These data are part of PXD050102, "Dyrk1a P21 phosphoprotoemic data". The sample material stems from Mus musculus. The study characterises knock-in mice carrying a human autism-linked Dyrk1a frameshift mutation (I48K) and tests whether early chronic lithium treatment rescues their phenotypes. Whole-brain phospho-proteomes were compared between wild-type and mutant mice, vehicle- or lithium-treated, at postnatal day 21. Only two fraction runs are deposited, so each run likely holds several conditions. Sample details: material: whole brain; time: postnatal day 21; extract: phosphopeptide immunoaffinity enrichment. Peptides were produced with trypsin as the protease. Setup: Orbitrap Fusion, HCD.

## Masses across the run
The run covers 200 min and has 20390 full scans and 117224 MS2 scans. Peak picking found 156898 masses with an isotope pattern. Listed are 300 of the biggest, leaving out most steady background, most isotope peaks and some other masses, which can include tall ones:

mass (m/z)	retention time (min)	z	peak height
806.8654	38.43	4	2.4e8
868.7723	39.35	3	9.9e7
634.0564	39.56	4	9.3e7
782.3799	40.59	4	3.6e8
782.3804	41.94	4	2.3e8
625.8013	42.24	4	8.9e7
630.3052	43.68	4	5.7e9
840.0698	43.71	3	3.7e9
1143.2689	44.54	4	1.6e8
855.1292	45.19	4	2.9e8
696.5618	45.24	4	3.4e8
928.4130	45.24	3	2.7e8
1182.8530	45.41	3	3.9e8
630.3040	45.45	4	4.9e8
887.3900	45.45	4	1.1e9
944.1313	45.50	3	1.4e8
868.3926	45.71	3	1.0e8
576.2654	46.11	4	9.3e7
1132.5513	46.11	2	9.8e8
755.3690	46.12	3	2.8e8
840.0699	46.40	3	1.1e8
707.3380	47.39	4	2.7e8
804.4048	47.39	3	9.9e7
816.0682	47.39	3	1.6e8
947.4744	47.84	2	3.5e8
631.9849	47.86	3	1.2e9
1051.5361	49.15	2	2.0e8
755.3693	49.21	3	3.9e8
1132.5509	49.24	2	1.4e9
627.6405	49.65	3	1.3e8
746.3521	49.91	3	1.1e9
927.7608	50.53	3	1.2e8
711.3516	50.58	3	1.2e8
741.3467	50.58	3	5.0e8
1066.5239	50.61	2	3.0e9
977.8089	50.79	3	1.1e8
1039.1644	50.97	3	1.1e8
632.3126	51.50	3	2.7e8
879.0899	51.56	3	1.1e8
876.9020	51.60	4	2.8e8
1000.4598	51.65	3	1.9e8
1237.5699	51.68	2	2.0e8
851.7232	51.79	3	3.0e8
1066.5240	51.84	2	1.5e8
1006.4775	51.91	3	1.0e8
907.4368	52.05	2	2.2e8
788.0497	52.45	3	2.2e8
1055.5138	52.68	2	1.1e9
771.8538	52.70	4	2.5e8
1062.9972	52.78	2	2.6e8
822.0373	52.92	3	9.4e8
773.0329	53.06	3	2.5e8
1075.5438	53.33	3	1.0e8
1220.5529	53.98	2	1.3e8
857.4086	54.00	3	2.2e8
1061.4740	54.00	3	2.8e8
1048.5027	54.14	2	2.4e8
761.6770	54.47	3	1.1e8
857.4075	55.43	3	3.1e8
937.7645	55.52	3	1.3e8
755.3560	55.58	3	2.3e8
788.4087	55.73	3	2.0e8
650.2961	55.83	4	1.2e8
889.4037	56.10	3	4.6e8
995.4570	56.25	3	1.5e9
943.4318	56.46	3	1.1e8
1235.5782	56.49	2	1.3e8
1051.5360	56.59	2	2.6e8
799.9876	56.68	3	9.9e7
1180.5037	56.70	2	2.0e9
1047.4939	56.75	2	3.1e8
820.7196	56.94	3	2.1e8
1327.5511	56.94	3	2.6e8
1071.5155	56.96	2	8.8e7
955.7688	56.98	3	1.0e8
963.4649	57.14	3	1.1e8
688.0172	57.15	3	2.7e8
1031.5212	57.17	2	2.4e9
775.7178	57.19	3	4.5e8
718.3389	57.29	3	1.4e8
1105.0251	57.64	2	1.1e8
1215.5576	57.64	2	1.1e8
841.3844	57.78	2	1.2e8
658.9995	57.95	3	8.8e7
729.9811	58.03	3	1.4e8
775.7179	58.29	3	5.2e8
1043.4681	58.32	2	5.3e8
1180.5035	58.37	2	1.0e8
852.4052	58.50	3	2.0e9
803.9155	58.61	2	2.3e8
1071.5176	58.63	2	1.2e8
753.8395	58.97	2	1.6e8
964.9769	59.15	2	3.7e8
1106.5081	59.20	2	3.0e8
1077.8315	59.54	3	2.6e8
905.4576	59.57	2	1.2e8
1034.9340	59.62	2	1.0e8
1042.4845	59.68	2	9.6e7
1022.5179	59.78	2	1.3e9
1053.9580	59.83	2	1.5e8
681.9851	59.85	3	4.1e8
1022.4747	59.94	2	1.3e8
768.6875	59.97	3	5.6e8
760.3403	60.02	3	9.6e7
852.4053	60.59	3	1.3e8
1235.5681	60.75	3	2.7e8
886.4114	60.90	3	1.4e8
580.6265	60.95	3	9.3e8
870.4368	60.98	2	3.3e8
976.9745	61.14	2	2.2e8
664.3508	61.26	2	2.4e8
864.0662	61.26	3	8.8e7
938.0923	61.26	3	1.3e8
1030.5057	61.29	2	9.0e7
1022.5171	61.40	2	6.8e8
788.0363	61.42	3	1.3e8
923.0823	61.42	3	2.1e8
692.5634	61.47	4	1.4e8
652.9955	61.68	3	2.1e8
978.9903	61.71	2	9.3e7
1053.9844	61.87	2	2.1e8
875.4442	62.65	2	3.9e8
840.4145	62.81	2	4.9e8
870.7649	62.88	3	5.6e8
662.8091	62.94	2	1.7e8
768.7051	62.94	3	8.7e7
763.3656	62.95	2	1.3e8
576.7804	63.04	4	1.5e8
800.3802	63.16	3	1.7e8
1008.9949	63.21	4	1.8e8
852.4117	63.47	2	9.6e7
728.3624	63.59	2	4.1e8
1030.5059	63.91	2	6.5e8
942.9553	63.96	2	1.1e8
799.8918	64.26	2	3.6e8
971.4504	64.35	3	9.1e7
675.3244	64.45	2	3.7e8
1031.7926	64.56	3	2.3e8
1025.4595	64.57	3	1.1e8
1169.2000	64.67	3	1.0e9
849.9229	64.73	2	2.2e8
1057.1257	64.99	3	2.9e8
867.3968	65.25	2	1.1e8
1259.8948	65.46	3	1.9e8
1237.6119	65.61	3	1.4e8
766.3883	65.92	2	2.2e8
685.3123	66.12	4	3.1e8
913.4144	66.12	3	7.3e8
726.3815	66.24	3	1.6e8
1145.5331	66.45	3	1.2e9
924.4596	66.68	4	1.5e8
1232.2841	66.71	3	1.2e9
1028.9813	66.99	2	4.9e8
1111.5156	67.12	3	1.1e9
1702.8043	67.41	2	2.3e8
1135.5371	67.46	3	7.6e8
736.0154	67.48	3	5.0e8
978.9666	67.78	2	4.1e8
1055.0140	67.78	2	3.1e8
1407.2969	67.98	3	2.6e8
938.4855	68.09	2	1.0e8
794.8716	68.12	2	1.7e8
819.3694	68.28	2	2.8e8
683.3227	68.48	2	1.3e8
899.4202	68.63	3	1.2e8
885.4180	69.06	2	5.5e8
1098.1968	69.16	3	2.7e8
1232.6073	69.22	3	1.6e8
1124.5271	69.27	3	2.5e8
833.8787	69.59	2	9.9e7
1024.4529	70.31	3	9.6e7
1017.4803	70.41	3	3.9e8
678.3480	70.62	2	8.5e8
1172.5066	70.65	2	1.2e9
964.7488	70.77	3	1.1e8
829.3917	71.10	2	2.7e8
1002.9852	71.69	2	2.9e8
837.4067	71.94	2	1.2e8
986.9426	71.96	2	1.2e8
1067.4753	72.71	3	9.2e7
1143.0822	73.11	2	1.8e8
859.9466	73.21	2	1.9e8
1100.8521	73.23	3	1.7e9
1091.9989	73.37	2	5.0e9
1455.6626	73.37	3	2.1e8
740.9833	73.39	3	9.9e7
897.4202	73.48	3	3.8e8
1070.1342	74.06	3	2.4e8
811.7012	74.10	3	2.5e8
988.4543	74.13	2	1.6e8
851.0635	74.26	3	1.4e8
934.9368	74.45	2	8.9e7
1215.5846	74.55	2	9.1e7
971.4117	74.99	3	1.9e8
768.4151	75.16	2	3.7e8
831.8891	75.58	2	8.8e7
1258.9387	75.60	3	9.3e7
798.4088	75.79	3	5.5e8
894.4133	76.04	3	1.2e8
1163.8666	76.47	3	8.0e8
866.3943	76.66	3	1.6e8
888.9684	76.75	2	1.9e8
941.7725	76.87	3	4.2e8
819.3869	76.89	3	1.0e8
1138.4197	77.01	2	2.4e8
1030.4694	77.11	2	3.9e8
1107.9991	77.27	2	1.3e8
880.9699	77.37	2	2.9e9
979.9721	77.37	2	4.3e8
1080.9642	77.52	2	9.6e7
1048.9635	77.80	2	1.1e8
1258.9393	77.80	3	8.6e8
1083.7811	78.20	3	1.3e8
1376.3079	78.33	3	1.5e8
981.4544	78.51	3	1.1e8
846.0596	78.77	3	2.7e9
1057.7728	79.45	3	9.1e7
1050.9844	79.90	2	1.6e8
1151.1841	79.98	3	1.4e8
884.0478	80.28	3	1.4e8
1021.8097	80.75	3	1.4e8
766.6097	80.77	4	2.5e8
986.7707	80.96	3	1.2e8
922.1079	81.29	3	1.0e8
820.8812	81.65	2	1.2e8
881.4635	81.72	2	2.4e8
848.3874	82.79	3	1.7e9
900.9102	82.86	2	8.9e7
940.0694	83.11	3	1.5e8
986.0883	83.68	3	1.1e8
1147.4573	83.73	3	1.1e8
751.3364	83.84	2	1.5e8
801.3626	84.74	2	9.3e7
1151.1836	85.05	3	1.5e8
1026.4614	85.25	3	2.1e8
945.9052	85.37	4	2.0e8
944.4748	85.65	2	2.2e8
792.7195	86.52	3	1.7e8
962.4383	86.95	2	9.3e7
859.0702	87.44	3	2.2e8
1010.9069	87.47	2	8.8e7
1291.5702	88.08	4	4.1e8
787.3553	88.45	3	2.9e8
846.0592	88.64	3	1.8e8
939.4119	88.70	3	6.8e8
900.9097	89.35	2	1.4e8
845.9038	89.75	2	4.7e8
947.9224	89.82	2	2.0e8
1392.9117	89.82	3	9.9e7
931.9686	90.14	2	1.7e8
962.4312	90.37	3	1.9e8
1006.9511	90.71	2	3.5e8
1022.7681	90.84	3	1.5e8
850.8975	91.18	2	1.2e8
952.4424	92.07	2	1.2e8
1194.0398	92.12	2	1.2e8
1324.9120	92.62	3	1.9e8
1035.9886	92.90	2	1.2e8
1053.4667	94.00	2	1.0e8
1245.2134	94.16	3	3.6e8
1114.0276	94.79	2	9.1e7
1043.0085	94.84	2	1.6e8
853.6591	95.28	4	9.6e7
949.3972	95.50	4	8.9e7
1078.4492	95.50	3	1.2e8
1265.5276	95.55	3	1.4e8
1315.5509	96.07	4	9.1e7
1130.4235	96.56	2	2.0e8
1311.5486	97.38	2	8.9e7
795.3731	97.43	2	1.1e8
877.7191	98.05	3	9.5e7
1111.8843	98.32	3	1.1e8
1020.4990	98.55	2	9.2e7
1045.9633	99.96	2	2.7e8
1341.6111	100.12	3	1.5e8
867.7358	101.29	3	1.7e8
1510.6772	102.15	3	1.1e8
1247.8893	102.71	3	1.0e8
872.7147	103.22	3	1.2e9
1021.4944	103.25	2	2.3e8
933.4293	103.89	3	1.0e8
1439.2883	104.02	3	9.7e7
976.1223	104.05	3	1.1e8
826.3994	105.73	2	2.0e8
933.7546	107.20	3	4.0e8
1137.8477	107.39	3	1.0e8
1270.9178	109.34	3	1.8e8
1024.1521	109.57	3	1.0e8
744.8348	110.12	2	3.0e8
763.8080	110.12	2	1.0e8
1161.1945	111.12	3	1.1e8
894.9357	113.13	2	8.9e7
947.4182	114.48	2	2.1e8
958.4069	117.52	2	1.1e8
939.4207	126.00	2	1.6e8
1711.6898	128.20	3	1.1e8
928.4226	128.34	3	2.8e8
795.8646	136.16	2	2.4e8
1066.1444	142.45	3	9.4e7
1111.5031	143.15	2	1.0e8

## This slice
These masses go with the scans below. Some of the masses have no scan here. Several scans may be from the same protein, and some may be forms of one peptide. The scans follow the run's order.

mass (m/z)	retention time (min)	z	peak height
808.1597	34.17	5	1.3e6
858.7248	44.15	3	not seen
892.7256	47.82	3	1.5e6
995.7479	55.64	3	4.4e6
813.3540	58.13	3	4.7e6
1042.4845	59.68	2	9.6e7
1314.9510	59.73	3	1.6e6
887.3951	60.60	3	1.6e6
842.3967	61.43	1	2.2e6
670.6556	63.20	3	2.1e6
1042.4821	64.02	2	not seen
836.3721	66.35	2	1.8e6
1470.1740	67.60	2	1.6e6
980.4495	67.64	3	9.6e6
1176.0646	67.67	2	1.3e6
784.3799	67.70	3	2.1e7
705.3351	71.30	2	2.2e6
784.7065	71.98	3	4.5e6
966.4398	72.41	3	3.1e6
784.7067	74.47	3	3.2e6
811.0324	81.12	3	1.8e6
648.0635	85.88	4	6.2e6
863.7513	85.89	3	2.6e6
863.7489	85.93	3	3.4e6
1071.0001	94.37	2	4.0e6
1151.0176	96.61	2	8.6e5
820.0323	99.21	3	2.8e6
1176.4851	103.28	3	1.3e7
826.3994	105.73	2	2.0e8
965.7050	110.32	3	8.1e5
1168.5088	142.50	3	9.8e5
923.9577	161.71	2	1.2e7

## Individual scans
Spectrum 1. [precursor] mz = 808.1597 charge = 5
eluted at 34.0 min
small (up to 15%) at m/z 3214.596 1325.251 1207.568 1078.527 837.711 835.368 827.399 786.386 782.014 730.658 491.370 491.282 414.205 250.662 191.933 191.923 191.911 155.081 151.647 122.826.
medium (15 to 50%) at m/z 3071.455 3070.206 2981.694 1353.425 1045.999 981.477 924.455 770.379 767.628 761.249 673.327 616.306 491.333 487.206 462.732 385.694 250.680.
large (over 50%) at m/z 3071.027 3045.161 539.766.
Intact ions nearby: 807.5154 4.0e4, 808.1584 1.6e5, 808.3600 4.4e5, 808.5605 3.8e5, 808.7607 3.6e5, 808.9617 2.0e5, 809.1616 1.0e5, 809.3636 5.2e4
Likeliest peptide: [+304.2071]-RDSDM[+15.9949]AS[+79.9663]HIQQPGGHGNPGPAPSPS[+79.9663]PGPGPGPGASER
Estimated confidence: 35%
Could also be: [+304.2071]-RDS[+79.9663]DM[+15.9949]ASHIQQPGGHGNPGPAPSPS[+79.9663]PGPGPGPGASER (prob. 25%); [+304.2071]-RDSDM[+15.9949]AS[+79.9663]HIQQPGGHGNPGPAPS[+79.9663]PSPGPGPGPGASER (prob. 15%); [+304.2071]-RDS[+79.9663]DM[+15.9949]ASHIQQPGGHGNPGPAPS[+79.9663]PSPGPGPGPGASER (prob. 10%)
Labelled peaks for the first candidate: 385.69 is y_8++ | 414.21 is y_9++ | 462.73 is y_10++ | 539.77 is y_12++ | 616.31 is y_6 | 673.33 is y_7 | 770.38 is y_8 | 786.39 is b_11-H3PO4++ | 827.40 is y_9 | 835.37 is b_11++ | 837.71 is b_21+++ | 924.46 is y_10 | 981.48 is y_11 | 1046.00 is b_17-H3PO4++ | 1078.53 is y_12

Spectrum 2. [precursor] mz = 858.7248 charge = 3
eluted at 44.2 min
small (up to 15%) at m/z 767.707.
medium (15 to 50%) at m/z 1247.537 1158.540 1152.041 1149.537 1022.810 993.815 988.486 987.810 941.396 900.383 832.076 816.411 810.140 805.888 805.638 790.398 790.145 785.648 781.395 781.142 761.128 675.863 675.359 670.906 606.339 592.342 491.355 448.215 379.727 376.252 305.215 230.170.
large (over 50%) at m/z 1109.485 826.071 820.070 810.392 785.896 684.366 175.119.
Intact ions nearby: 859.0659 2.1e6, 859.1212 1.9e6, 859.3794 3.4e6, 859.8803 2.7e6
Likeliest peptide: [+304.2071]-ARPEPGEGLSS[+79.9663]PAGGSYETGDR
Estimated confidence: 80%
Could also be: [+304.2071]-ARPEPGEGLS[+79.9663]SPAGGSYETGDR (prob. 10%)
Labelled peaks for the first candidate: 175.12 is y_1 | 305.22 is intact tag | 376.25 is b_1 | 379.73 is b_4++ | 448.22 is y_4 | 606.34 is b_9++ | 684.37 is b_11-H3PO4++ | 826.07 is prec-H3PO4+++ | 941.40 is y_9 | 1109.49 is y_11

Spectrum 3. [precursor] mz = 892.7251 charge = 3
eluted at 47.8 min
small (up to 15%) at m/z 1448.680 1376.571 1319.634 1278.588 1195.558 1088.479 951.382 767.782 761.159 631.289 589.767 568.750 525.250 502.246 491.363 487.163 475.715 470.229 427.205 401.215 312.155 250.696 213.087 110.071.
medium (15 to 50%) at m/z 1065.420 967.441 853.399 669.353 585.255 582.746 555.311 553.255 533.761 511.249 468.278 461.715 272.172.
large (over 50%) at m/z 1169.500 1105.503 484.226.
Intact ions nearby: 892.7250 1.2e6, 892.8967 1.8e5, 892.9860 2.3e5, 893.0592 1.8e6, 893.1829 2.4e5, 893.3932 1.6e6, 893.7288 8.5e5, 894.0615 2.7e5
Likeliest peptide: [+304.2071]-YSNS[+79.9663]DNVETIPNSGHM[+15.9949]EEPR
Estimated confidence: 90%
Labelled peaks: 110.07 is immonium H | 272.17 is y_2 | 401.22 is y_3 | 468.28 is b_1 | 553.26 is y_10-CH4SO++ | 555.31 is b_2 | 585.26 is y_10++ | 669.35 is b_3 | 853.40 is b_5-H3PO4 | 951.38 is b_5 | 967.44 is b_6-H3PO4 | 1065.42 is b_6 | 1105.50 is y_10-CH4SO | 1169.50 is y_10 | 1195.56 is b_8-H3PO4 | 1319.63 is y_12-CH4SO | 1376.57 is b_9-H2O | 1448.68 is y_13-CH4SO

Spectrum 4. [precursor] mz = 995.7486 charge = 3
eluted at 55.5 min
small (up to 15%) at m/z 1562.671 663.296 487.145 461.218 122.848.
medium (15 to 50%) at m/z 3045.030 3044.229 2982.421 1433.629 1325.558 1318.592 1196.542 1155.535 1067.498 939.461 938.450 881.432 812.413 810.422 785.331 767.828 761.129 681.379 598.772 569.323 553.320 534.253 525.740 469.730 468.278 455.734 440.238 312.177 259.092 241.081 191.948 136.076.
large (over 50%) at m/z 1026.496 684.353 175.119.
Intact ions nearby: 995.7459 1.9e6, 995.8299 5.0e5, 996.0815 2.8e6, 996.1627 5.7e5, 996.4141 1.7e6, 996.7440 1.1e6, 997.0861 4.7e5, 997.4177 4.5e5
Likeliest peptide: [+304.2071]-YTDQS[+79.9663]GEEEEDYESEEQLQHR
Estimated confidence: 99%
Labelled peaks: 136.08 is immonium Y | 175.12 is y_1 | 241.08 is internal EE-H2O | 259.09 is internal EE | 312.18 is y_2 | 440.24 is y_3 | 468.28 is b_1 | 553.32 is y_4 | 569.32 is b_2 | 681.38 is y_5 | 684.35 is b_3 | 810.42 is y_6 | 812.41 is b_4 | 881.43 is b_5-H3PO4 | 938.45 is b_6-H3PO4 | 939.46 is y_7 | 1026.50 is y_8 | 1067.50 is b_7-H3PO4 | 1155.54 is y_9 | 1196.54 is b_8-H3PO4 | 1318.59 is y_10 | 1433.63 is y_11 | 1562.67 is y_12

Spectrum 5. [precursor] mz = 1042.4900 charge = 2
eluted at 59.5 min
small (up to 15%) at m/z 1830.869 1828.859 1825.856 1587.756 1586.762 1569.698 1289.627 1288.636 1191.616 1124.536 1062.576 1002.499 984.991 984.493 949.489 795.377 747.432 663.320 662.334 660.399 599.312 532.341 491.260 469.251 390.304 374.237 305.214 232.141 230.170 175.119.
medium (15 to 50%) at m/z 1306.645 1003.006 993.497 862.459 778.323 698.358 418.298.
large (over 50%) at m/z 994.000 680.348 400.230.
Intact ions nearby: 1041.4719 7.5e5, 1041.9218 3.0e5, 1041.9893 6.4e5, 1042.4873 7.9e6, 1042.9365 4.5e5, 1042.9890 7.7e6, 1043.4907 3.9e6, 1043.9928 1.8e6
Likeliest peptide: [+304.2071]-LNQSDSIEDPNS[+79.9663]PAGR
Estimated confidence: 99%
Labelled peaks: 175.12 is y_1 | 232.14 is y_2 | 305.21 is intact tag | 390.30 is a_1 | 400.23 is y_4 | 418.30 is b_1 | 469.25 is y_5-H3PO4 | 532.34 is b_2 | 660.40 is b_3 | 680.35 is y_7-H3PO4 | 747.43 is b_4 | 778.32 is y_7 | 795.38 is y_8-H3PO4 | 862.46 is b_5 | 949.49 is b_6 | 993.50 is prec-H3PO4++ | 994.00 is prec-H3PO4++ iso1 | 1062.58 is b_7 | 1124.54 is y_11-H3PO4 | 1191.62 is b_8 | 1288.64 is b_9-H2O | 1289.63 is b_9-NH3 | 1306.65 is b_9 | 1586.76 is b_12-H3PO4 | 1587.76 is b_12-H3PO4 iso1

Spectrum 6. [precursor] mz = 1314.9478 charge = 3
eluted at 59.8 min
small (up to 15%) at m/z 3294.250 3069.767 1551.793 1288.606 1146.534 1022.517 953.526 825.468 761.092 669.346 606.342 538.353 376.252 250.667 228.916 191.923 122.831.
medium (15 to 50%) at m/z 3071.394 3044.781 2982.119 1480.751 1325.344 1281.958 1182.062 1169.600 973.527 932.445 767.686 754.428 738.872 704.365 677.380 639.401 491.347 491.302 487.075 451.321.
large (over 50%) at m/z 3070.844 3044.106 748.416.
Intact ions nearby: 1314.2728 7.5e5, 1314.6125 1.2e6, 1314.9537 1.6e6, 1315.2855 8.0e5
Likeliest peptide: [+304.2071]-ATEAAPQPHEAS[+79.9663]GEAEATEQAPDVSEQADTSK[+304.2071] as its M+2 isotope
Estimated confidence: 95%
Could also be: [+304.2071]-ATEAAPQPHEASGEAEAT[+79.9663]EQAPDVSEQADTSK[+304.2071] as its M+2 isotope (prob. 5%)
Labelled peaks for the first candidate: 376.25 is b_1 | 451.32 is y_1 | 538.35 is y_2 | 606.34 is b_3 | 639.40 is y_3 | 677.38 is b_4 | 704.37 is b_11++ | 738.87 is b_12-H3PO4++ | 748.42 is b_5 | 754.43 is y_4 | 825.47 is y_5 | 953.53 is y_6 | 973.53 is b_7 | 1146.53 is b_20-H3PO4++ | 1169.60 is y_8 | 1182.06 is b_21-H3PO4++ | 1480.75 is y_11 | 1551.79 is y_12

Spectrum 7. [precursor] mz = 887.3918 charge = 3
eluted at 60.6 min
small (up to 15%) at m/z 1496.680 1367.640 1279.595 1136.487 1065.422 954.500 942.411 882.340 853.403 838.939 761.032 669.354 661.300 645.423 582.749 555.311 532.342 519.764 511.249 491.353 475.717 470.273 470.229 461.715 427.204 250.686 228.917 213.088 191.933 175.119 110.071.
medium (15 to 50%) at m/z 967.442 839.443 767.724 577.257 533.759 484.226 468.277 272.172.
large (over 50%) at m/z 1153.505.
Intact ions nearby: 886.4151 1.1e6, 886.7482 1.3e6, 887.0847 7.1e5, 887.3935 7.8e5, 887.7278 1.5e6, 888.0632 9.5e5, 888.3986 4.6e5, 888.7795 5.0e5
Against scan 3, the neutral mass is about 16.00 Da lighter. Recurring here: scan 3's b_1, b_2, b_3, b_6 and y_2. Moved by the same mass, divided by the ion's charge: that scan's y_10 to 1153.51, y_10++ to 577.26.
Likeliest peptide: [+304.2071]-YSNS[+79.9663]DNVETIPNSGHMEEPR
Estimated confidence: 99%
Labelled peaks: 110.07 is immonium H | 175.12 is y_1 | 272.17 is y_2 | 468.28 is b_1 | 555.31 is b_2 | 577.26 is y_10++ | 661.30 is y_5 | 669.35 is b_3 | 853.40 is b_5-H3PO4 | 942.41 is y_8 | 967.44 is b_6-H3PO4 | 1065.42 is b_6 | 1136.49 is y_10-NH3 | 1153.51 is y_10 | 1367.64 is y_12 | 1496.68 is y_13

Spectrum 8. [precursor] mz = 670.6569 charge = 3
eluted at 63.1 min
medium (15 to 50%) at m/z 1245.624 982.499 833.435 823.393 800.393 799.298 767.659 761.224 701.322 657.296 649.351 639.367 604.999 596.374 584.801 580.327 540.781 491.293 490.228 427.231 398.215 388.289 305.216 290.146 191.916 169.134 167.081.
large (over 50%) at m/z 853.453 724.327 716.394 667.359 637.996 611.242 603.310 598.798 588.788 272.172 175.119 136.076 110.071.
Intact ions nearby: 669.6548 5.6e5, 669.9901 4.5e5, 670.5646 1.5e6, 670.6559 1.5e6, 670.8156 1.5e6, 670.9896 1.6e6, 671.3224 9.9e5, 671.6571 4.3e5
Likeliest peptide: [+304.2071]-STSSPS[+79.9663]PEHLLAEDR
Estimated confidence: 98%
Labelled peaks: 110.07 is immonium H | 175.12 is y_1 | 290.15 is y_2 | 305.22 is intact tag | 427.23 is y_7++ | 490.23 is y_4 | 580.33 is b_3 | 598.80 is b_9-H3PO4++ | 603.31 is y_5 | 638.00 is prec-H3PO4+++ | 639.37 is a_4 | 649.35 is b_4-H2O | 667.36 is b_4 | 716.39 is y_6 | 833.44 is b_6-H3PO4 | 853.45 is y_7 | 982.50 is y_8 | 1245.62 is y_11-H3PO4

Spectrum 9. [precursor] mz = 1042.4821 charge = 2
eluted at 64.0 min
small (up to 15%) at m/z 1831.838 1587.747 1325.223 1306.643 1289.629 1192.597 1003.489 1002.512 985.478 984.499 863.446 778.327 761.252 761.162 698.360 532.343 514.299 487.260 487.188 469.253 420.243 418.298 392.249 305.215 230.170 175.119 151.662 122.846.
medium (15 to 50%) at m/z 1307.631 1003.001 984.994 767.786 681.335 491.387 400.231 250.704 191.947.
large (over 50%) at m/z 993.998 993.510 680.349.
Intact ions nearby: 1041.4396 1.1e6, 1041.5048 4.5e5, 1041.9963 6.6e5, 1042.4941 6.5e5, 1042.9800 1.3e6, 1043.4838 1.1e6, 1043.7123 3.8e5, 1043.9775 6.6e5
The same precursor as scan 5, but 5 min later. Shared peaks include that scan's b_1, b_2, b_9, y_1, y_4 and y_7.
Likeliest peptide: [+304.2071]-LNQSDSIEDPNS[+79.9663]PAGR
Estimated confidence: 90%
Labelled peaks: 175.12 is y_1 | 305.22 is intact tag | 400.23 is y_4 | 418.30 is b_1 | 469.25 is y_5-H3PO4 | 532.34 is b_2 | 680.35 is y_7-H3PO4 | 778.33 is y_7 | 1289.63 is b_9-NH3 | 1306.64 is b_9

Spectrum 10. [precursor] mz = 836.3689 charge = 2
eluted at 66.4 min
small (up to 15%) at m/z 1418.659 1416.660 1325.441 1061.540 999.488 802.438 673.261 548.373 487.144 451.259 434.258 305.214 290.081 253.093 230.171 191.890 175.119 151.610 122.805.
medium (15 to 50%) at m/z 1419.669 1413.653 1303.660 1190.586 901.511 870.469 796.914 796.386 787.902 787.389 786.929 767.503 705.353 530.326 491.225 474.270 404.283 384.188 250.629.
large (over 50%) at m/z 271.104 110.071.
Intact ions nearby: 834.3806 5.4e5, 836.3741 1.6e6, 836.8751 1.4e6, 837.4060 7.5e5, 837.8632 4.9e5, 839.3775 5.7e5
Likeliest peptide: [+304.2071]-VGS[+79.9663]GTNVC[+57.0215]ELHD
Estimated confidence: 95%
Labelled peaks: 110.07 is immonium H | 253.09 is y_2-H2O | 271.10 is y_2 | 290.08 is internal C[+57.0215]E | 305.21 is intact tag | 384.19 is y_3 | 404.28 is b_1 | 530.33 is b_3-H3PO4 | 673.26 is y_5 | 787.39 is prec-H3PO4++ | 802.44 is b_6-H3PO4 | 901.51 is b_7-H3PO4 | 999.49 is b_7 | 1061.54 is b_8-H3PO4 | 1190.59 is b_9-H3PO4 | 1303.66 is b_10-H3PO4

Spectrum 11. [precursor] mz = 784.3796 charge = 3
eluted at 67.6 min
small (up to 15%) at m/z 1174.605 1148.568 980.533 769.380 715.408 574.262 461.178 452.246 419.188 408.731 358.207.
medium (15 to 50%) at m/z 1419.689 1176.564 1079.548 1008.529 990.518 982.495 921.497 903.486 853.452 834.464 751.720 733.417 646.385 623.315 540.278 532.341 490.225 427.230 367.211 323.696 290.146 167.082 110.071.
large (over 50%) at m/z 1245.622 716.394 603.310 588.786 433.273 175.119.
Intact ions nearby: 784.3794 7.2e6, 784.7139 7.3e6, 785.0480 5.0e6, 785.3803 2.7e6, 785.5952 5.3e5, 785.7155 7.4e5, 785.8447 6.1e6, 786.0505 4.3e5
Compared with scan 8, the neutral mass is about 341.17 Da heavier. The peaks in common include scan 8's y_1, y_2, y_4, y_5, y_6, y_7, y_7++ and y_8. Shifted by that mass: scan 8's b_3 to 921.50 (b_6 here), b_4 to 1008.53 (b_7 here).
Likeliest peptide: [+304.2071]-QVNSTSSPS[+79.9663]PEHLLAEDR
Estimated confidence: 99%
Labelled peaks: 110.07 is immonium H | 175.12 is y_1 | 290.15 is y_2 | 419.19 is y_3 | 427.23 is y_7++ | 433.27 is b_1 | 490.23 is y_4 | 532.34 is b_2 | 540.28 is y_9++ | 603.31 is y_5 | 623.32 is y_11-H3PO4++ | 646.39 is b_3 | 715.41 is b_4-H2O | 716.39 is y_6 | 733.42 is b_4 | 751.72 is prec-H3PO4+++ | 769.38 is b_12-H3PO4++ | 834.46 is b_5 | 853.45 is y_7 | 903.49 is b_6-H2O | 921.50 is b_6 | 980.53 is a_7 | 982.50 is y_8 | 990.52 is b_7-H2O | 1008.53 is b_7 | 1079.55 is y_9 | 1148.57 is y_10-H3PO4 | 1174.61 is b_9-H3PO4 | 1245.62 is y_11-H3PO4 | 1419.69 is y_13-H3PO4

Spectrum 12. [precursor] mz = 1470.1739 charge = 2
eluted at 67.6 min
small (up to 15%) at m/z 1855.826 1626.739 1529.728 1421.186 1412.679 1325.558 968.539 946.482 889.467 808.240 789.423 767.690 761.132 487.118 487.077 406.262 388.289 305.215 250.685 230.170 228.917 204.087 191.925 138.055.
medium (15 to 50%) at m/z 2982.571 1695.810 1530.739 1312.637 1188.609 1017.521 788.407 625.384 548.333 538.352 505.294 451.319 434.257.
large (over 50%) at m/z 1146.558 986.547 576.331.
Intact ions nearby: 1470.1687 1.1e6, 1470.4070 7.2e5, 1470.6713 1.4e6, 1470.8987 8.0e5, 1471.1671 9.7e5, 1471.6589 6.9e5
Likeliest peptide: [+304.2071]-EAAPDTGAEPS[+79.9663]PEDSDPTYSSK[+304.2071]
Estimated confidence: 99%
Labelled peaks: 305.22 is intact tag | 406.26 is a_1 | 434.26 is b_1 | 451.32 is y_1 | 505.29 is b_2 | 538.35 is y_2 | 548.33 is a_3 | 576.33 is b_3 | 625.38 is y_3 | 788.41 is b_5 | 946.48 is b_7 | 968.54 is y_6-H2O | 986.55 is y_6 | 1017.52 is b_8 | 1146.56 is b_9 | 1188.61 is y_8 | 1312.64 is b_11-H3PO4 | 1421.19 is prec-H3PO4++ | 1529.73 is y_11 | 1530.74 is y_11 iso1 | 1695.81 is y_13-H3PO4 | 1855.83 is b_16-H3PO4

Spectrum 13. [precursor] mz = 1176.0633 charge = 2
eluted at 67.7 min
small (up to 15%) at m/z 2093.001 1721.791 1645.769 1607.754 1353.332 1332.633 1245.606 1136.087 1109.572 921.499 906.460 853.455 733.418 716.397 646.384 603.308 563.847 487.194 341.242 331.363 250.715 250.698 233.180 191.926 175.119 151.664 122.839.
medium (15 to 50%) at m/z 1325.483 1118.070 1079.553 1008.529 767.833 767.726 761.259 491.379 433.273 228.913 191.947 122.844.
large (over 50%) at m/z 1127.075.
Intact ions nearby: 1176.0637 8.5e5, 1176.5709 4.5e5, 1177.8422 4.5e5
Same neutral mass as scan 11, at another charge and at about the same time. Recurring here: scan 11's b_4, b_6, b_7, y_1, y_5, y_6, y_7 and y_9.
Likeliest peptide: [+304.2071]-QVNSTSSPS[+79.9663]PEHLLAEDR
Estimated confidence: 99%
Labelled peaks: 175.12 is y_1 | 433.27 is b_1 | 603.31 is y_5 | 646.38 is b_3 | 716.40 is y_6 | 733.42 is b_4 | 853.46 is y_7 | 921.50 is b_6 | 1008.53 is b_7 | 1079.55 is y_9 | 1127.08 is prec-H3PO4++ | 1607.75 is y_15-H3PO4

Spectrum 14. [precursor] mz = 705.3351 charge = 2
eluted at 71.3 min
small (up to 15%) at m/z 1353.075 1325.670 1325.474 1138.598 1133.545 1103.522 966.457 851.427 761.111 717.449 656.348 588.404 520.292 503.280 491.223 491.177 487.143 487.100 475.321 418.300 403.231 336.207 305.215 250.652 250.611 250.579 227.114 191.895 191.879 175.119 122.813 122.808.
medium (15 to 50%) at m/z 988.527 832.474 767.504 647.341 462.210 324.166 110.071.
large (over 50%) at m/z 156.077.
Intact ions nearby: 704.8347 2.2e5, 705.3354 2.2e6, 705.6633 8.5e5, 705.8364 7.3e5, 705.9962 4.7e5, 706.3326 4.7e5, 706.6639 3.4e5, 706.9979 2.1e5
Likeliest peptide: [+304.2071]-LGLEDSS[+79.9663]PAH
Estimated confidence: 85%
Could also be: [+304.2071]-LGLEDS[+79.9663]SPAH (prob. 15%)
Labelled peaks for the first candidate: 110.07 is immonium H | 156.08 is y_1 | 227.11 is y_2 | 305.22 is intact tag | 324.17 is y_3 | 418.30 is b_1 | 475.32 is b_2 | 588.40 is b_3 | 656.35 is prec-H3PO4++ | 717.45 is b_4 | 832.47 is b_5 | 988.53 is b_7-H3PO4

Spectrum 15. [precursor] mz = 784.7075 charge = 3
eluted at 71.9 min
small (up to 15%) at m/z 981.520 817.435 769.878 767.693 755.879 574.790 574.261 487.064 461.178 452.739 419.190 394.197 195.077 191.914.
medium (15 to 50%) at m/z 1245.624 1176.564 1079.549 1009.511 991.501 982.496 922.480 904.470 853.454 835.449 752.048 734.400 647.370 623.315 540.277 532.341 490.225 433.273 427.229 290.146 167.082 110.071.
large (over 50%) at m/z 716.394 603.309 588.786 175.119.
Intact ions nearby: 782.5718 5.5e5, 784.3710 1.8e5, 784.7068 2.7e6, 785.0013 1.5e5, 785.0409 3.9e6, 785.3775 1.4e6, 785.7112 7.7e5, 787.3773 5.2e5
Relative to scan 11, this peptide measures about 0.98 Da heavier. Recurring here: scan 11's y_4, y_5, y_6, y_7, y_7++, y_8, y_9 and y_9++. Shifted by that mass: scan 11's b_3 to 647.37.
Likeliest peptide: [+304.2071]-QVN[+0.9840]S[+79.9663]TSSPSPEHLLAEDR
Estimated confidence: 80%
Could also be: [+304.2071]-QVNSTSSPS[+79.9663]PEHLLAEDR as its M+1 isotope (prob. 5%)
Labelled peaks for the first candidate: 110.07 is immonium H | 175.12 is y_1 | 290.15 is y_2 | 419.19 is y_3 | 427.23 is y_7++ | 433.27 is b_1 | 490.23 is y_4 | 532.34 is b_2 | 540.28 is y_9++ | 574.79 is y_10-H2O++ | 603.31 is y_5 | 623.32 is y_11-H2O++ | 647.37 is b_3 | 716.39 is y_6 | 752.05 is prec-H3PO4+++ | 769.88 is y_14++ | 817.44 is b_5-H3PO4 | 835.45 is y_7-H2O | 853.45 is y_7 | 904.47 is b_6-H3PO4 | 982.50 is y_8 | 991.50 is b_7-H3PO4 | 1079.55 is y_9 | 1176.56 is prec++ | 1245.62 is y_11-H2O

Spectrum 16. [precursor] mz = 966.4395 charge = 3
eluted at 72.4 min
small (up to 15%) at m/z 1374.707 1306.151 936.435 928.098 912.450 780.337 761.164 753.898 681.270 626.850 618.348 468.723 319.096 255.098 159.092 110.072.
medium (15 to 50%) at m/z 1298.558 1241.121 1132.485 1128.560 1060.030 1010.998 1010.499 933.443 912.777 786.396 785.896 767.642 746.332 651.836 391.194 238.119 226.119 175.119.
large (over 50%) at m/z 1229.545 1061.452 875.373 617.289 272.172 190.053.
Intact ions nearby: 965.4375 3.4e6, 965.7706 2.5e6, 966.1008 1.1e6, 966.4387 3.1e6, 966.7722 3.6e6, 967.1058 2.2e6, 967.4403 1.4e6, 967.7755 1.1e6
Likeliest peptide: [+42.0106]-M[+15.9949]EPQHVRPVLGAQS[+79.9663]PAWEEPESER
Estimated confidence: 99%
Labelled peaks: 110.07 is immonium H | 159.09 is immonium W | 175.12 is y_1 | 190.05 is b_1 | 226.12 is internal PQ | 255.10 is b_2-CH4SO | 319.10 is b_2 | 391.19 is y_3 | 468.72 is b_7++ | 617.29 is y_5 | 618.35 is internal PQHVR | 651.84 is b_11++ | 681.27 is b_5 | 746.33 is y_6 | 780.34 is b_6 | 785.90 is b_14-H3PO4++ | 786.40 is b_14-H3PO4++ iso1 | 875.37 is y_7 | 936.44 is b_7 | 1010.50 is y_18-H3PO4++ | 1011.00 is y_18-H3PO4++ iso1 | 1060.03 is y_19-H3PO4++ | 1061.45 is y_8 | 1128.56 is y_20-H3PO4++ | 1132.49 is y_9 | 1229.55 is y_10 | 1241.12 is y_22-H3PO4++ | 1298.56 is y_11-H3PO4

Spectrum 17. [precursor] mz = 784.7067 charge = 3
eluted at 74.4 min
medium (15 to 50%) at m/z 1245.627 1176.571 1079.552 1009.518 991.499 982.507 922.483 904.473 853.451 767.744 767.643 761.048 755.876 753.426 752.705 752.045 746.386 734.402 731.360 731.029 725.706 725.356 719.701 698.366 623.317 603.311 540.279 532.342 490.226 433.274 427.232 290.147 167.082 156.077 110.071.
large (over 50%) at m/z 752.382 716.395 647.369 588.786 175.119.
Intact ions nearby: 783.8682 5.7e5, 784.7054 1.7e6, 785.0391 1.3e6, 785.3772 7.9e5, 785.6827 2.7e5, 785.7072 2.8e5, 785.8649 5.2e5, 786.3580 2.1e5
Compared with scan 11, the neutral mass is about 0.98 Da heavier. Recurring here: that scan's y_2, y_4, y_5, y_6, y_7, y_7++, y_9 and y_9++. Shifted by that mass: that scan's b_3 to 647.37.
Likeliest peptide: [+304.2071]-QVN[+0.9840]S[+79.9663]TSSPSPEHLLAEDR
Estimated confidence: 75%
Could also be: [+304.2071]-QVNSTSSPS[+79.9663]PEHLLAEDR as its M+1 isotope (prob. 15%)
Labelled peaks for the first candidate: 110.07 is immonium H | 175.12 is y_1 | 290.15 is y_2 | 427.23 is y_7++ | 433.27 is b_1 | 490.23 is y_4 | 532.34 is b_2 | 540.28 is y_9++ | 603.31 is y_5 | 623.32 is y_11-H2O++ | 647.37 is b_3 | 716.40 is y_6 | 752.05 is prec-H3PO4+++ | 752.38 is prec-H3PO4+++ iso1 | 853.45 is y_7 | 904.47 is b_6-H3PO4 | 991.50 is b_7-H3PO4 | 1079.55 is y_9 | 1245.63 is y_11-H2O

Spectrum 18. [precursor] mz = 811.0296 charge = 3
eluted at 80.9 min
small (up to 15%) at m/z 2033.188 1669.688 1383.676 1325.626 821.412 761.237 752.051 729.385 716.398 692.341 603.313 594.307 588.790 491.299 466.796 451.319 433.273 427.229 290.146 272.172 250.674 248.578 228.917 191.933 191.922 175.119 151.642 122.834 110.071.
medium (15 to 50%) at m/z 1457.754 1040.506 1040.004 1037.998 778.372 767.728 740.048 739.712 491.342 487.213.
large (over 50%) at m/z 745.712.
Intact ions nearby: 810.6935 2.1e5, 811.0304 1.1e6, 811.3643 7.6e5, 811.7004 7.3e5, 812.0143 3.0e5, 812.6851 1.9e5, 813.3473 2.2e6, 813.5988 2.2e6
Likeliest peptide: [+304.2071]-QVNSTSS[+79.9663]PS[+79.9663]PEHLLAEDR
Estimated confidence: 20%
Could also be: [+304.2071]-QVNS[+79.9663]TSS[+79.9663]PSPEHLLAEDR (prob. 15%); [+304.2071]-QVNSTS[+79.9663]S[+79.9663]PSPEHLLAEDR (prob. 10%); [+304.2071]-QVNS[+79.9663]TSSPS[+79.9663]PEHLLAEDR (prob. 10%)
Labelled peaks for the first candidate: 110.07 is immonium H | 175.12 is y_1 | 290.15 is y_2 | 427.23 is y_7++ | 433.27 is b_1 | 603.31 is y_5 | 716.40 is y_6 | 778.37 is prec-H3PO4+++

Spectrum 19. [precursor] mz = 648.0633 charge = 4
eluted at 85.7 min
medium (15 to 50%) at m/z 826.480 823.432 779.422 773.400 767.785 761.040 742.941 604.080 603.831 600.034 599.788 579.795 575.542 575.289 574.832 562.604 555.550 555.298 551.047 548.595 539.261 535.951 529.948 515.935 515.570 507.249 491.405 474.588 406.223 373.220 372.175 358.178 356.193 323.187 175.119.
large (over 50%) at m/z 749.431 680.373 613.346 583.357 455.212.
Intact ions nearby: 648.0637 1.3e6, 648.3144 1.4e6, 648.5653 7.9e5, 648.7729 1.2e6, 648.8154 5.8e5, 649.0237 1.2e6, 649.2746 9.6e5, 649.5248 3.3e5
Likeliest peptide: [+304.2071]-DRS[+79.9663]PS[+79.9663]PLRGNVVPS[+79.9663]PLPTR
Estimated confidence: 85%
Labelled peaks: 175.12 is y_1 | 323.19 is b_3-H3PO4++ | 356.19 is y_3-NH3 | 372.18 is b_3++ | 373.22 is y_3 | 455.21 is b_5-H3PO4++ | 515.57 is b_10+++ | 548.60 is b_11+++ | 583.36 is y_5 | 742.94 is y_14-H3PO4++ | 749.43 is y_7-H3PO4 | 773.40 is b_11-H3PO4++

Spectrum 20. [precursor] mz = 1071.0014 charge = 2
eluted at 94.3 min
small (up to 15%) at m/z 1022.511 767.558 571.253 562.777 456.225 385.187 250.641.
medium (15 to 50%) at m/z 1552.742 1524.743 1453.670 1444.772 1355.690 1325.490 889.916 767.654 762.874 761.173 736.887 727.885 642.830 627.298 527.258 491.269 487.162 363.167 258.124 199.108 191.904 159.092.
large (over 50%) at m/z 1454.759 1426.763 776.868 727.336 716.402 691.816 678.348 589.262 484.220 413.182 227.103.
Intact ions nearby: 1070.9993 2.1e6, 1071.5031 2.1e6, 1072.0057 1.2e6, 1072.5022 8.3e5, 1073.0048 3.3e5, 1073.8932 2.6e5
Likeliest peptide: [+304.2071]-DRAS[+79.9663]PAAAEEAVPEWAS
Estimated confidence: 90%
Labelled peaks: 159.09 is immonium W | 199.11 is internal PE-CO | 227.10 is internal PE | 258.12 is internal WA | 363.17 is y_3 | 413.18 is internal PEW | 484.22 is internal PEWA | 562.78 is b_8++ | 571.25 is y_5-H2O | 589.26 is y_5 | 627.30 is b_9++ | 642.83 is b_10-H3PO4++ | 678.35 is b_11-H3PO4++ | 691.82 is b_10++ | 716.40 is b_4-H3PO4 | 727.34 is b_11++ | 727.89 is b_12-H3PO4++ | 776.87 is b_12++ | 889.92 is b_14++ | 1355.69 is b_11-H3PO4 | 1453.67 is b_11 | 1454.76 is b_12-H3PO4 | 1524.74 is a_12 | 1552.74 is b_12

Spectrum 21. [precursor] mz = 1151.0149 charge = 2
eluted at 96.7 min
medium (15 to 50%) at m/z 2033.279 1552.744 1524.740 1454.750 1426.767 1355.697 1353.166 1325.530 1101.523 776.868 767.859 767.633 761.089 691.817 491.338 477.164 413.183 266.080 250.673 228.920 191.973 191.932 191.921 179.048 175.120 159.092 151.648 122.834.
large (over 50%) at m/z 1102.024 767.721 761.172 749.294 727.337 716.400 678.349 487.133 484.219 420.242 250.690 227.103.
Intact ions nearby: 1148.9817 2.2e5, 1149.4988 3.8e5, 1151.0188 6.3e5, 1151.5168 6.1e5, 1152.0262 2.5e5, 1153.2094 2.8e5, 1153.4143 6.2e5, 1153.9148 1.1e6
Compared with scan 20, this peptide measures about 160.03 Da heavier. The peaks in common include that scan's b_10++, b_11++, b_12 and b_12++. Moved by the same mass: scan 20's y_5 to 749.29 (y_6 here).
Likeliest peptide: [+304.2071]-DRAS[+79.9663]PAAAEEAVPEWASC[+57.0215]
Estimated confidence: 90%
Labelled peaks: 159.09 is immonium W | 179.05 is y_1 | 227.10 is internal PE | 266.08 is y_2 | 413.18 is internal PEW | 420.24 is b_1 | 484.22 is internal PEWA | 678.35 is b_11-H3PO4++ | 691.82 is b_10++ | 716.40 is b_4-H3PO4 | 727.34 is b_11++ | 749.29 is y_6 | 767.86 is b_12-H2O++ | 776.87 is b_12++ | 1102.02 is prec-H3PO4++ | 1355.70 is b_11-H3PO4 | 1454.75 is b_12-H3PO4 | 1524.74 is a_12 | 1552.74 is b_12

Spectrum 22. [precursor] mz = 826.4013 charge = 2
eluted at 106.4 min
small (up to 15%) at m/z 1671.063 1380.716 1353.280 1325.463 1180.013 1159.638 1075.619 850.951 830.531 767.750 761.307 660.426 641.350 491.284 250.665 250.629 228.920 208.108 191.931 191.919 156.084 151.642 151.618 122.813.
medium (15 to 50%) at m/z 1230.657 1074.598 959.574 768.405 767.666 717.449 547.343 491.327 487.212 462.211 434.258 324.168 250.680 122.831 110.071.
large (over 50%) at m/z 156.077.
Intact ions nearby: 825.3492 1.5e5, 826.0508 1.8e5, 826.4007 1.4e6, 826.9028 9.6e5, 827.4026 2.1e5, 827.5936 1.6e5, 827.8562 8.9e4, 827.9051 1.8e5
Against scan 14, this peptide measures about 242.13 Da heavier. Recurring here: scan 14's y_1 and y_3. Shifted by that mass: scan 14's b_1 to 660.43 (b_3 here), b_2 to 717.45 (b_4 here), b_3 to 830.53 (b_5 here), b_4 to 959.57 (b_6 here), b_5 to 1074.60 (b_7 here).
Likeliest peptide: [+304.2071]-ELLGLEDSS[+79.9663]PAH
Estimated confidence: 85%
Could also be: [+304.2071]-ELLGLEDS[+79.9663]SPAH (prob. 10%)
Labelled peaks for the first candidate: 110.07 is immonium H | 156.08 is y_1 | 324.17 is y_3 | 434.26 is b_1 | 547.34 is b_2 | 660.43 is b_3 | 717.45 is b_4 | 830.53 is b_5 | 959.57 is b_6 | 1074.60 is b_7 | 1230.66 is b_9-H3PO4

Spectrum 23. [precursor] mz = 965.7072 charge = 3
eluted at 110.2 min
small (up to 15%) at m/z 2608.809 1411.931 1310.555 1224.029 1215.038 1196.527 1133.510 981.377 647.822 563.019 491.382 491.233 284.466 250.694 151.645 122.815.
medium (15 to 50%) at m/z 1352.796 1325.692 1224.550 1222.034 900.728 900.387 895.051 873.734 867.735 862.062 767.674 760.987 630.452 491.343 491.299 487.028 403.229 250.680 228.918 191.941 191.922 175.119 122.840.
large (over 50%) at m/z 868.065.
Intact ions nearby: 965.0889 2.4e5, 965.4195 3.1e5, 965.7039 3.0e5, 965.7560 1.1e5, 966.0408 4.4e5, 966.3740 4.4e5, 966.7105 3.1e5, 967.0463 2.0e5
Likeliest peptide: unknown

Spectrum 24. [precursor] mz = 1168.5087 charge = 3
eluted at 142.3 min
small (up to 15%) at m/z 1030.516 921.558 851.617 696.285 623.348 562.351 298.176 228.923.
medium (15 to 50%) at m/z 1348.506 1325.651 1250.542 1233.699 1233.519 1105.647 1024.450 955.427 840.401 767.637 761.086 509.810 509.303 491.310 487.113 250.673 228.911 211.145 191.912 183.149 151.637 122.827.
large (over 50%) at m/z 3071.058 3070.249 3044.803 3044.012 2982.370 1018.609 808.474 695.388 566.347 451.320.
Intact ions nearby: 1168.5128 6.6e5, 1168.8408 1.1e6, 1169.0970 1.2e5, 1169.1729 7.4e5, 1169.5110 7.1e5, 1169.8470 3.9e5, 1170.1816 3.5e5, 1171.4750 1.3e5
Likeliest peptide: [+304.2071]-GFNGC[+57.0215]DS[+79.9663]PEPDGEDS[+79.9663]LEQSPLLEDK[+304.2071]
Estimated confidence: 99%
Labelled peaks: 183.15 is internal PL-CO | 211.15 is internal PL | 298.18 is internal SPL | 451.32 is y_1 | 509.30 is b_2 | 509.81 is y_6++ | 566.35 is y_2 | 623.35 is b_3 | 695.39 is y_3 | 808.47 is y_4 | 840.40 is b_5 | 921.56 is y_5 | 955.43 is b_6 | 1018.61 is y_6 | 1024.45 is b_7-H3PO4 | 1105.65 is y_7 | 1233.70 is y_8 | 1250.54 is b_9-H3PO4

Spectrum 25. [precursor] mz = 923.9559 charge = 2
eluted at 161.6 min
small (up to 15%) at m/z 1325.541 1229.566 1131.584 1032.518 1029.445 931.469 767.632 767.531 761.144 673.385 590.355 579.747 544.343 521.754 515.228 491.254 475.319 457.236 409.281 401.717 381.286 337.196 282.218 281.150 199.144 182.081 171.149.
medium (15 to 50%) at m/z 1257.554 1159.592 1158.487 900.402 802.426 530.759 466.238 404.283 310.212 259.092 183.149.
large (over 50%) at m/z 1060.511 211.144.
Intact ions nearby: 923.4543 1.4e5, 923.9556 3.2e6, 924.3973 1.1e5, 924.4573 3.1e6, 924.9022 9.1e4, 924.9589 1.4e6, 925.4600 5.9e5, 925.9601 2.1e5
Likeliest peptide: [+304.2071]-VAS[+79.9663]EEEEVPLVVY
Estimated confidence: 99%
Labelled peaks: 171.15 is internal VV-CO | 182.08 is y_1 | 183.15 is internal PL-CO | 199.14 is internal VV | 211.14 is internal PL | 259.09 is internal EE | 281.15 is y_2 | 310.21 is internal VPL | 404.28 is b_1 | 409.28 is internal VPLV | 475.32 is b_2 | 544.34 is b_3-H3PO4 | 590.36 is y_5 | 673.39 is b_4-H3PO4 | 802.43 is b_5-H3PO4 | 900.40 is b_5 | 931.47 is b_6-H3PO4 | 1029.45 is b_6 | 1060.51 is b_7-H3PO4 | 1158.49 is b_7 | 1229.57 is a_8 | 1257.55 is b_8

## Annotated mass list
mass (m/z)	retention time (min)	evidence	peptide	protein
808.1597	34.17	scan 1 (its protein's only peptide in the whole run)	[+304.2071]-RDSDM[+15.9949]AS[+79.9663]HIQQPGGHGNPGPAPSPS[+79.9663]PGPGPGPGASER (site uncertain)	Slc7a10 (rests on one peptide)
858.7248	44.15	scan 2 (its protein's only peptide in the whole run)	[+304.2071]-ARPEPGEGLSS[+79.9663]PAGGSYETGDR (site uncertain)	Mef2d (rests on one peptide)
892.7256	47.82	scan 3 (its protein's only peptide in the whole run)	[+304.2071]-YSNS[+79.9663]DNVETIPNSGHM[+15.9949]EEPR	Gpr158 (rests on one peptide)
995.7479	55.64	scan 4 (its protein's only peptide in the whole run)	[+304.2071]-YTDQS[+79.9663]GEEEEDYESEEQLQHR	Coq9 (rests on one peptide)
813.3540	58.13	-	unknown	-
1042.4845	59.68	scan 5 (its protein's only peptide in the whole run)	[+304.2071]-LNQSDSIEDPNS[+79.9663]PAGR	Hook3 (rests on one peptide)
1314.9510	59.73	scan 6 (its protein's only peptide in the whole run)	[+304.2071]-ATEAAPQPHEAS[+79.9663]GEAEATEQAPDVSEQADTSK[+304.2071] as its M+2 isotope (site uncertain)	Ccar2 (rests on one peptide)
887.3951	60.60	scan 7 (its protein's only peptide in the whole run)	[+304.2071]-YSNS[+79.9663]DNVETIPNSGHMEEPR	Gpr158 (rests on one peptide)
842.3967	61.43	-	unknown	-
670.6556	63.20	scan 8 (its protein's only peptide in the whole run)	[+304.2071]-STSSPS[+79.9663]PEHLLAEDR	Uprt (rests on one peptide)
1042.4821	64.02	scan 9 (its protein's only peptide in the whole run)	[+304.2071]-LNQSDSIEDPNS[+79.9663]PAGR	Hook3 (rests on one peptide)
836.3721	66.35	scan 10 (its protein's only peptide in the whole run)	[+304.2071]-VGS[+79.9663]GTNVC[+57.0215]ELHD	Iftap (rests on one peptide)
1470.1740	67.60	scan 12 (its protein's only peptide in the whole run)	[+304.2071]-EAAPDTGAEPS[+79.9663]PEDSDPTYSSK[+304.2071]	Ccar2 (rests on one peptide)
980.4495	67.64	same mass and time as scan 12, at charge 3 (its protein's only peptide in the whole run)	[+304.2071]-EAAPDTGAEPS[+79.9663]PEDSDPTYSSK[+304.2071]	Ccar2 (rests on one peptide)
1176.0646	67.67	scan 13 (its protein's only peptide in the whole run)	[+304.2071]-QVNSTSSPS[+79.9663]PEHLLAEDR	Uprt (rests on one peptide)
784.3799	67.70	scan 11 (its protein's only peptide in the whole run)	[+304.2071]-QVNSTSSPS[+79.9663]PEHLLAEDR	Uprt (rests on one peptide)
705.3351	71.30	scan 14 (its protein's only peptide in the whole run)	[+304.2071]-LGLEDSS[+79.9663]PAH (site uncertain)	Pgbd5 (rests on one peptide)
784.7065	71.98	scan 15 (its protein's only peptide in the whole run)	[+304.2071]-QVN[+0.9840]S[+79.9663]TSSPSPEHLLAEDR (modification uncertain)	Uprt (rests on one peptide)
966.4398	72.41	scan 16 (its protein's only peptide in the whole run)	[+42.0106]-M[+15.9949]EPQHVRPVLGAQS[+79.9663]PAWEEPESER	Dgkh (rests on one peptide)
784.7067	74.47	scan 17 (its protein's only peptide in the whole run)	[+304.2071]-QVN[+0.9840]S[+79.9663]TSSPSPEHLLAEDR (modification uncertain)	Uprt (rests on one peptide)
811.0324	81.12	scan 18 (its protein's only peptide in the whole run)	[+304.2071]-QVNSTSS[+79.9663]PS[+79.9663]PEHLLAEDR (only a guess)	Uprt, if the peptide is right (rests on one peptide)
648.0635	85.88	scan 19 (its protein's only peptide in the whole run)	[+304.2071]-DRS[+79.9663]PS[+79.9663]PLRGNVVPS[+79.9663]PLPTR	Carhsp1 (rests on one peptide)
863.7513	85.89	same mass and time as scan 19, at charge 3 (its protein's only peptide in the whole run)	[+304.2071]-DRS[+79.9663]PS[+79.9663]PLRGNVVPS[+79.9663]PLPTR	Carhsp1 (rests on one peptide)
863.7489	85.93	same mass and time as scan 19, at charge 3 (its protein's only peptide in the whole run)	[+304.2071]-DRS[+79.9663]PS[+79.9663]PLRGNVVPS[+79.9663]PLPTR	Carhsp1 (rests on one peptide)
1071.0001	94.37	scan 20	[+304.2071]-DRAS[+79.9663]PAAAEEAVPEWAS	Synpo
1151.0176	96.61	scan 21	[+304.2071]-DRAS[+79.9663]PAAAEEAVPEWASC[+57.0215]	Synpo
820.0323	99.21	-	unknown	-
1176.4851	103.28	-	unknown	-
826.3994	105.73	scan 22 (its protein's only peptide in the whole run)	[+304.2071]-ELLGLEDSS[+79.9663]PAH (site uncertain)	Pgbd5 (rests on one peptide)
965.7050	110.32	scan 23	unknown	-
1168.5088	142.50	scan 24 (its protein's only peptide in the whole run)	[+304.2071]-GFNGC[+57.0215]DS[+79.9663]PEPDGEDS[+79.9663]LEQSPLLEDK[+304.2071]	Mef2d (rests on one peptide)
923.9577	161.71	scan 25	[+304.2071]-VAS[+79.9663]EEEEVPLVVY	Synpo

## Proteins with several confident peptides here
- Scans 2 and 24: 2 peptides of Myocyte-specific enhancer factor 2D (Mef2d, Q63943). These scans cover residues 92-116 and 455-476 of its 514 residues.
- Scans 6 and 12: 2 peptides of Cell cycle and apoptosis regulator protein 2 (Ccar2, Q8VDP4). These scans cover residues 288-309 and 447-478 of its 922 residues.
- Scans 8, 11, 13, 15 and 17: 2 peptides of Uracil phosphoribosyltransferase homolog (Uprt, B1AVZ0). These scans cover residues 17-34 of its 310 residues. Scan 18 may belong here too.
- Scans 14 and 22: 2 peptides of PiggyBac transposable element-derived protein 5 (Pgbd5, D3YZI9). These scans cover residues 512-523 of its 523 residues.
- Scans 20, 21 and 25: 3 peptides of Synaptopodin (Synpo, Q8CC35). These scans cover residues 256-268 and 669-686 of its 929 residues.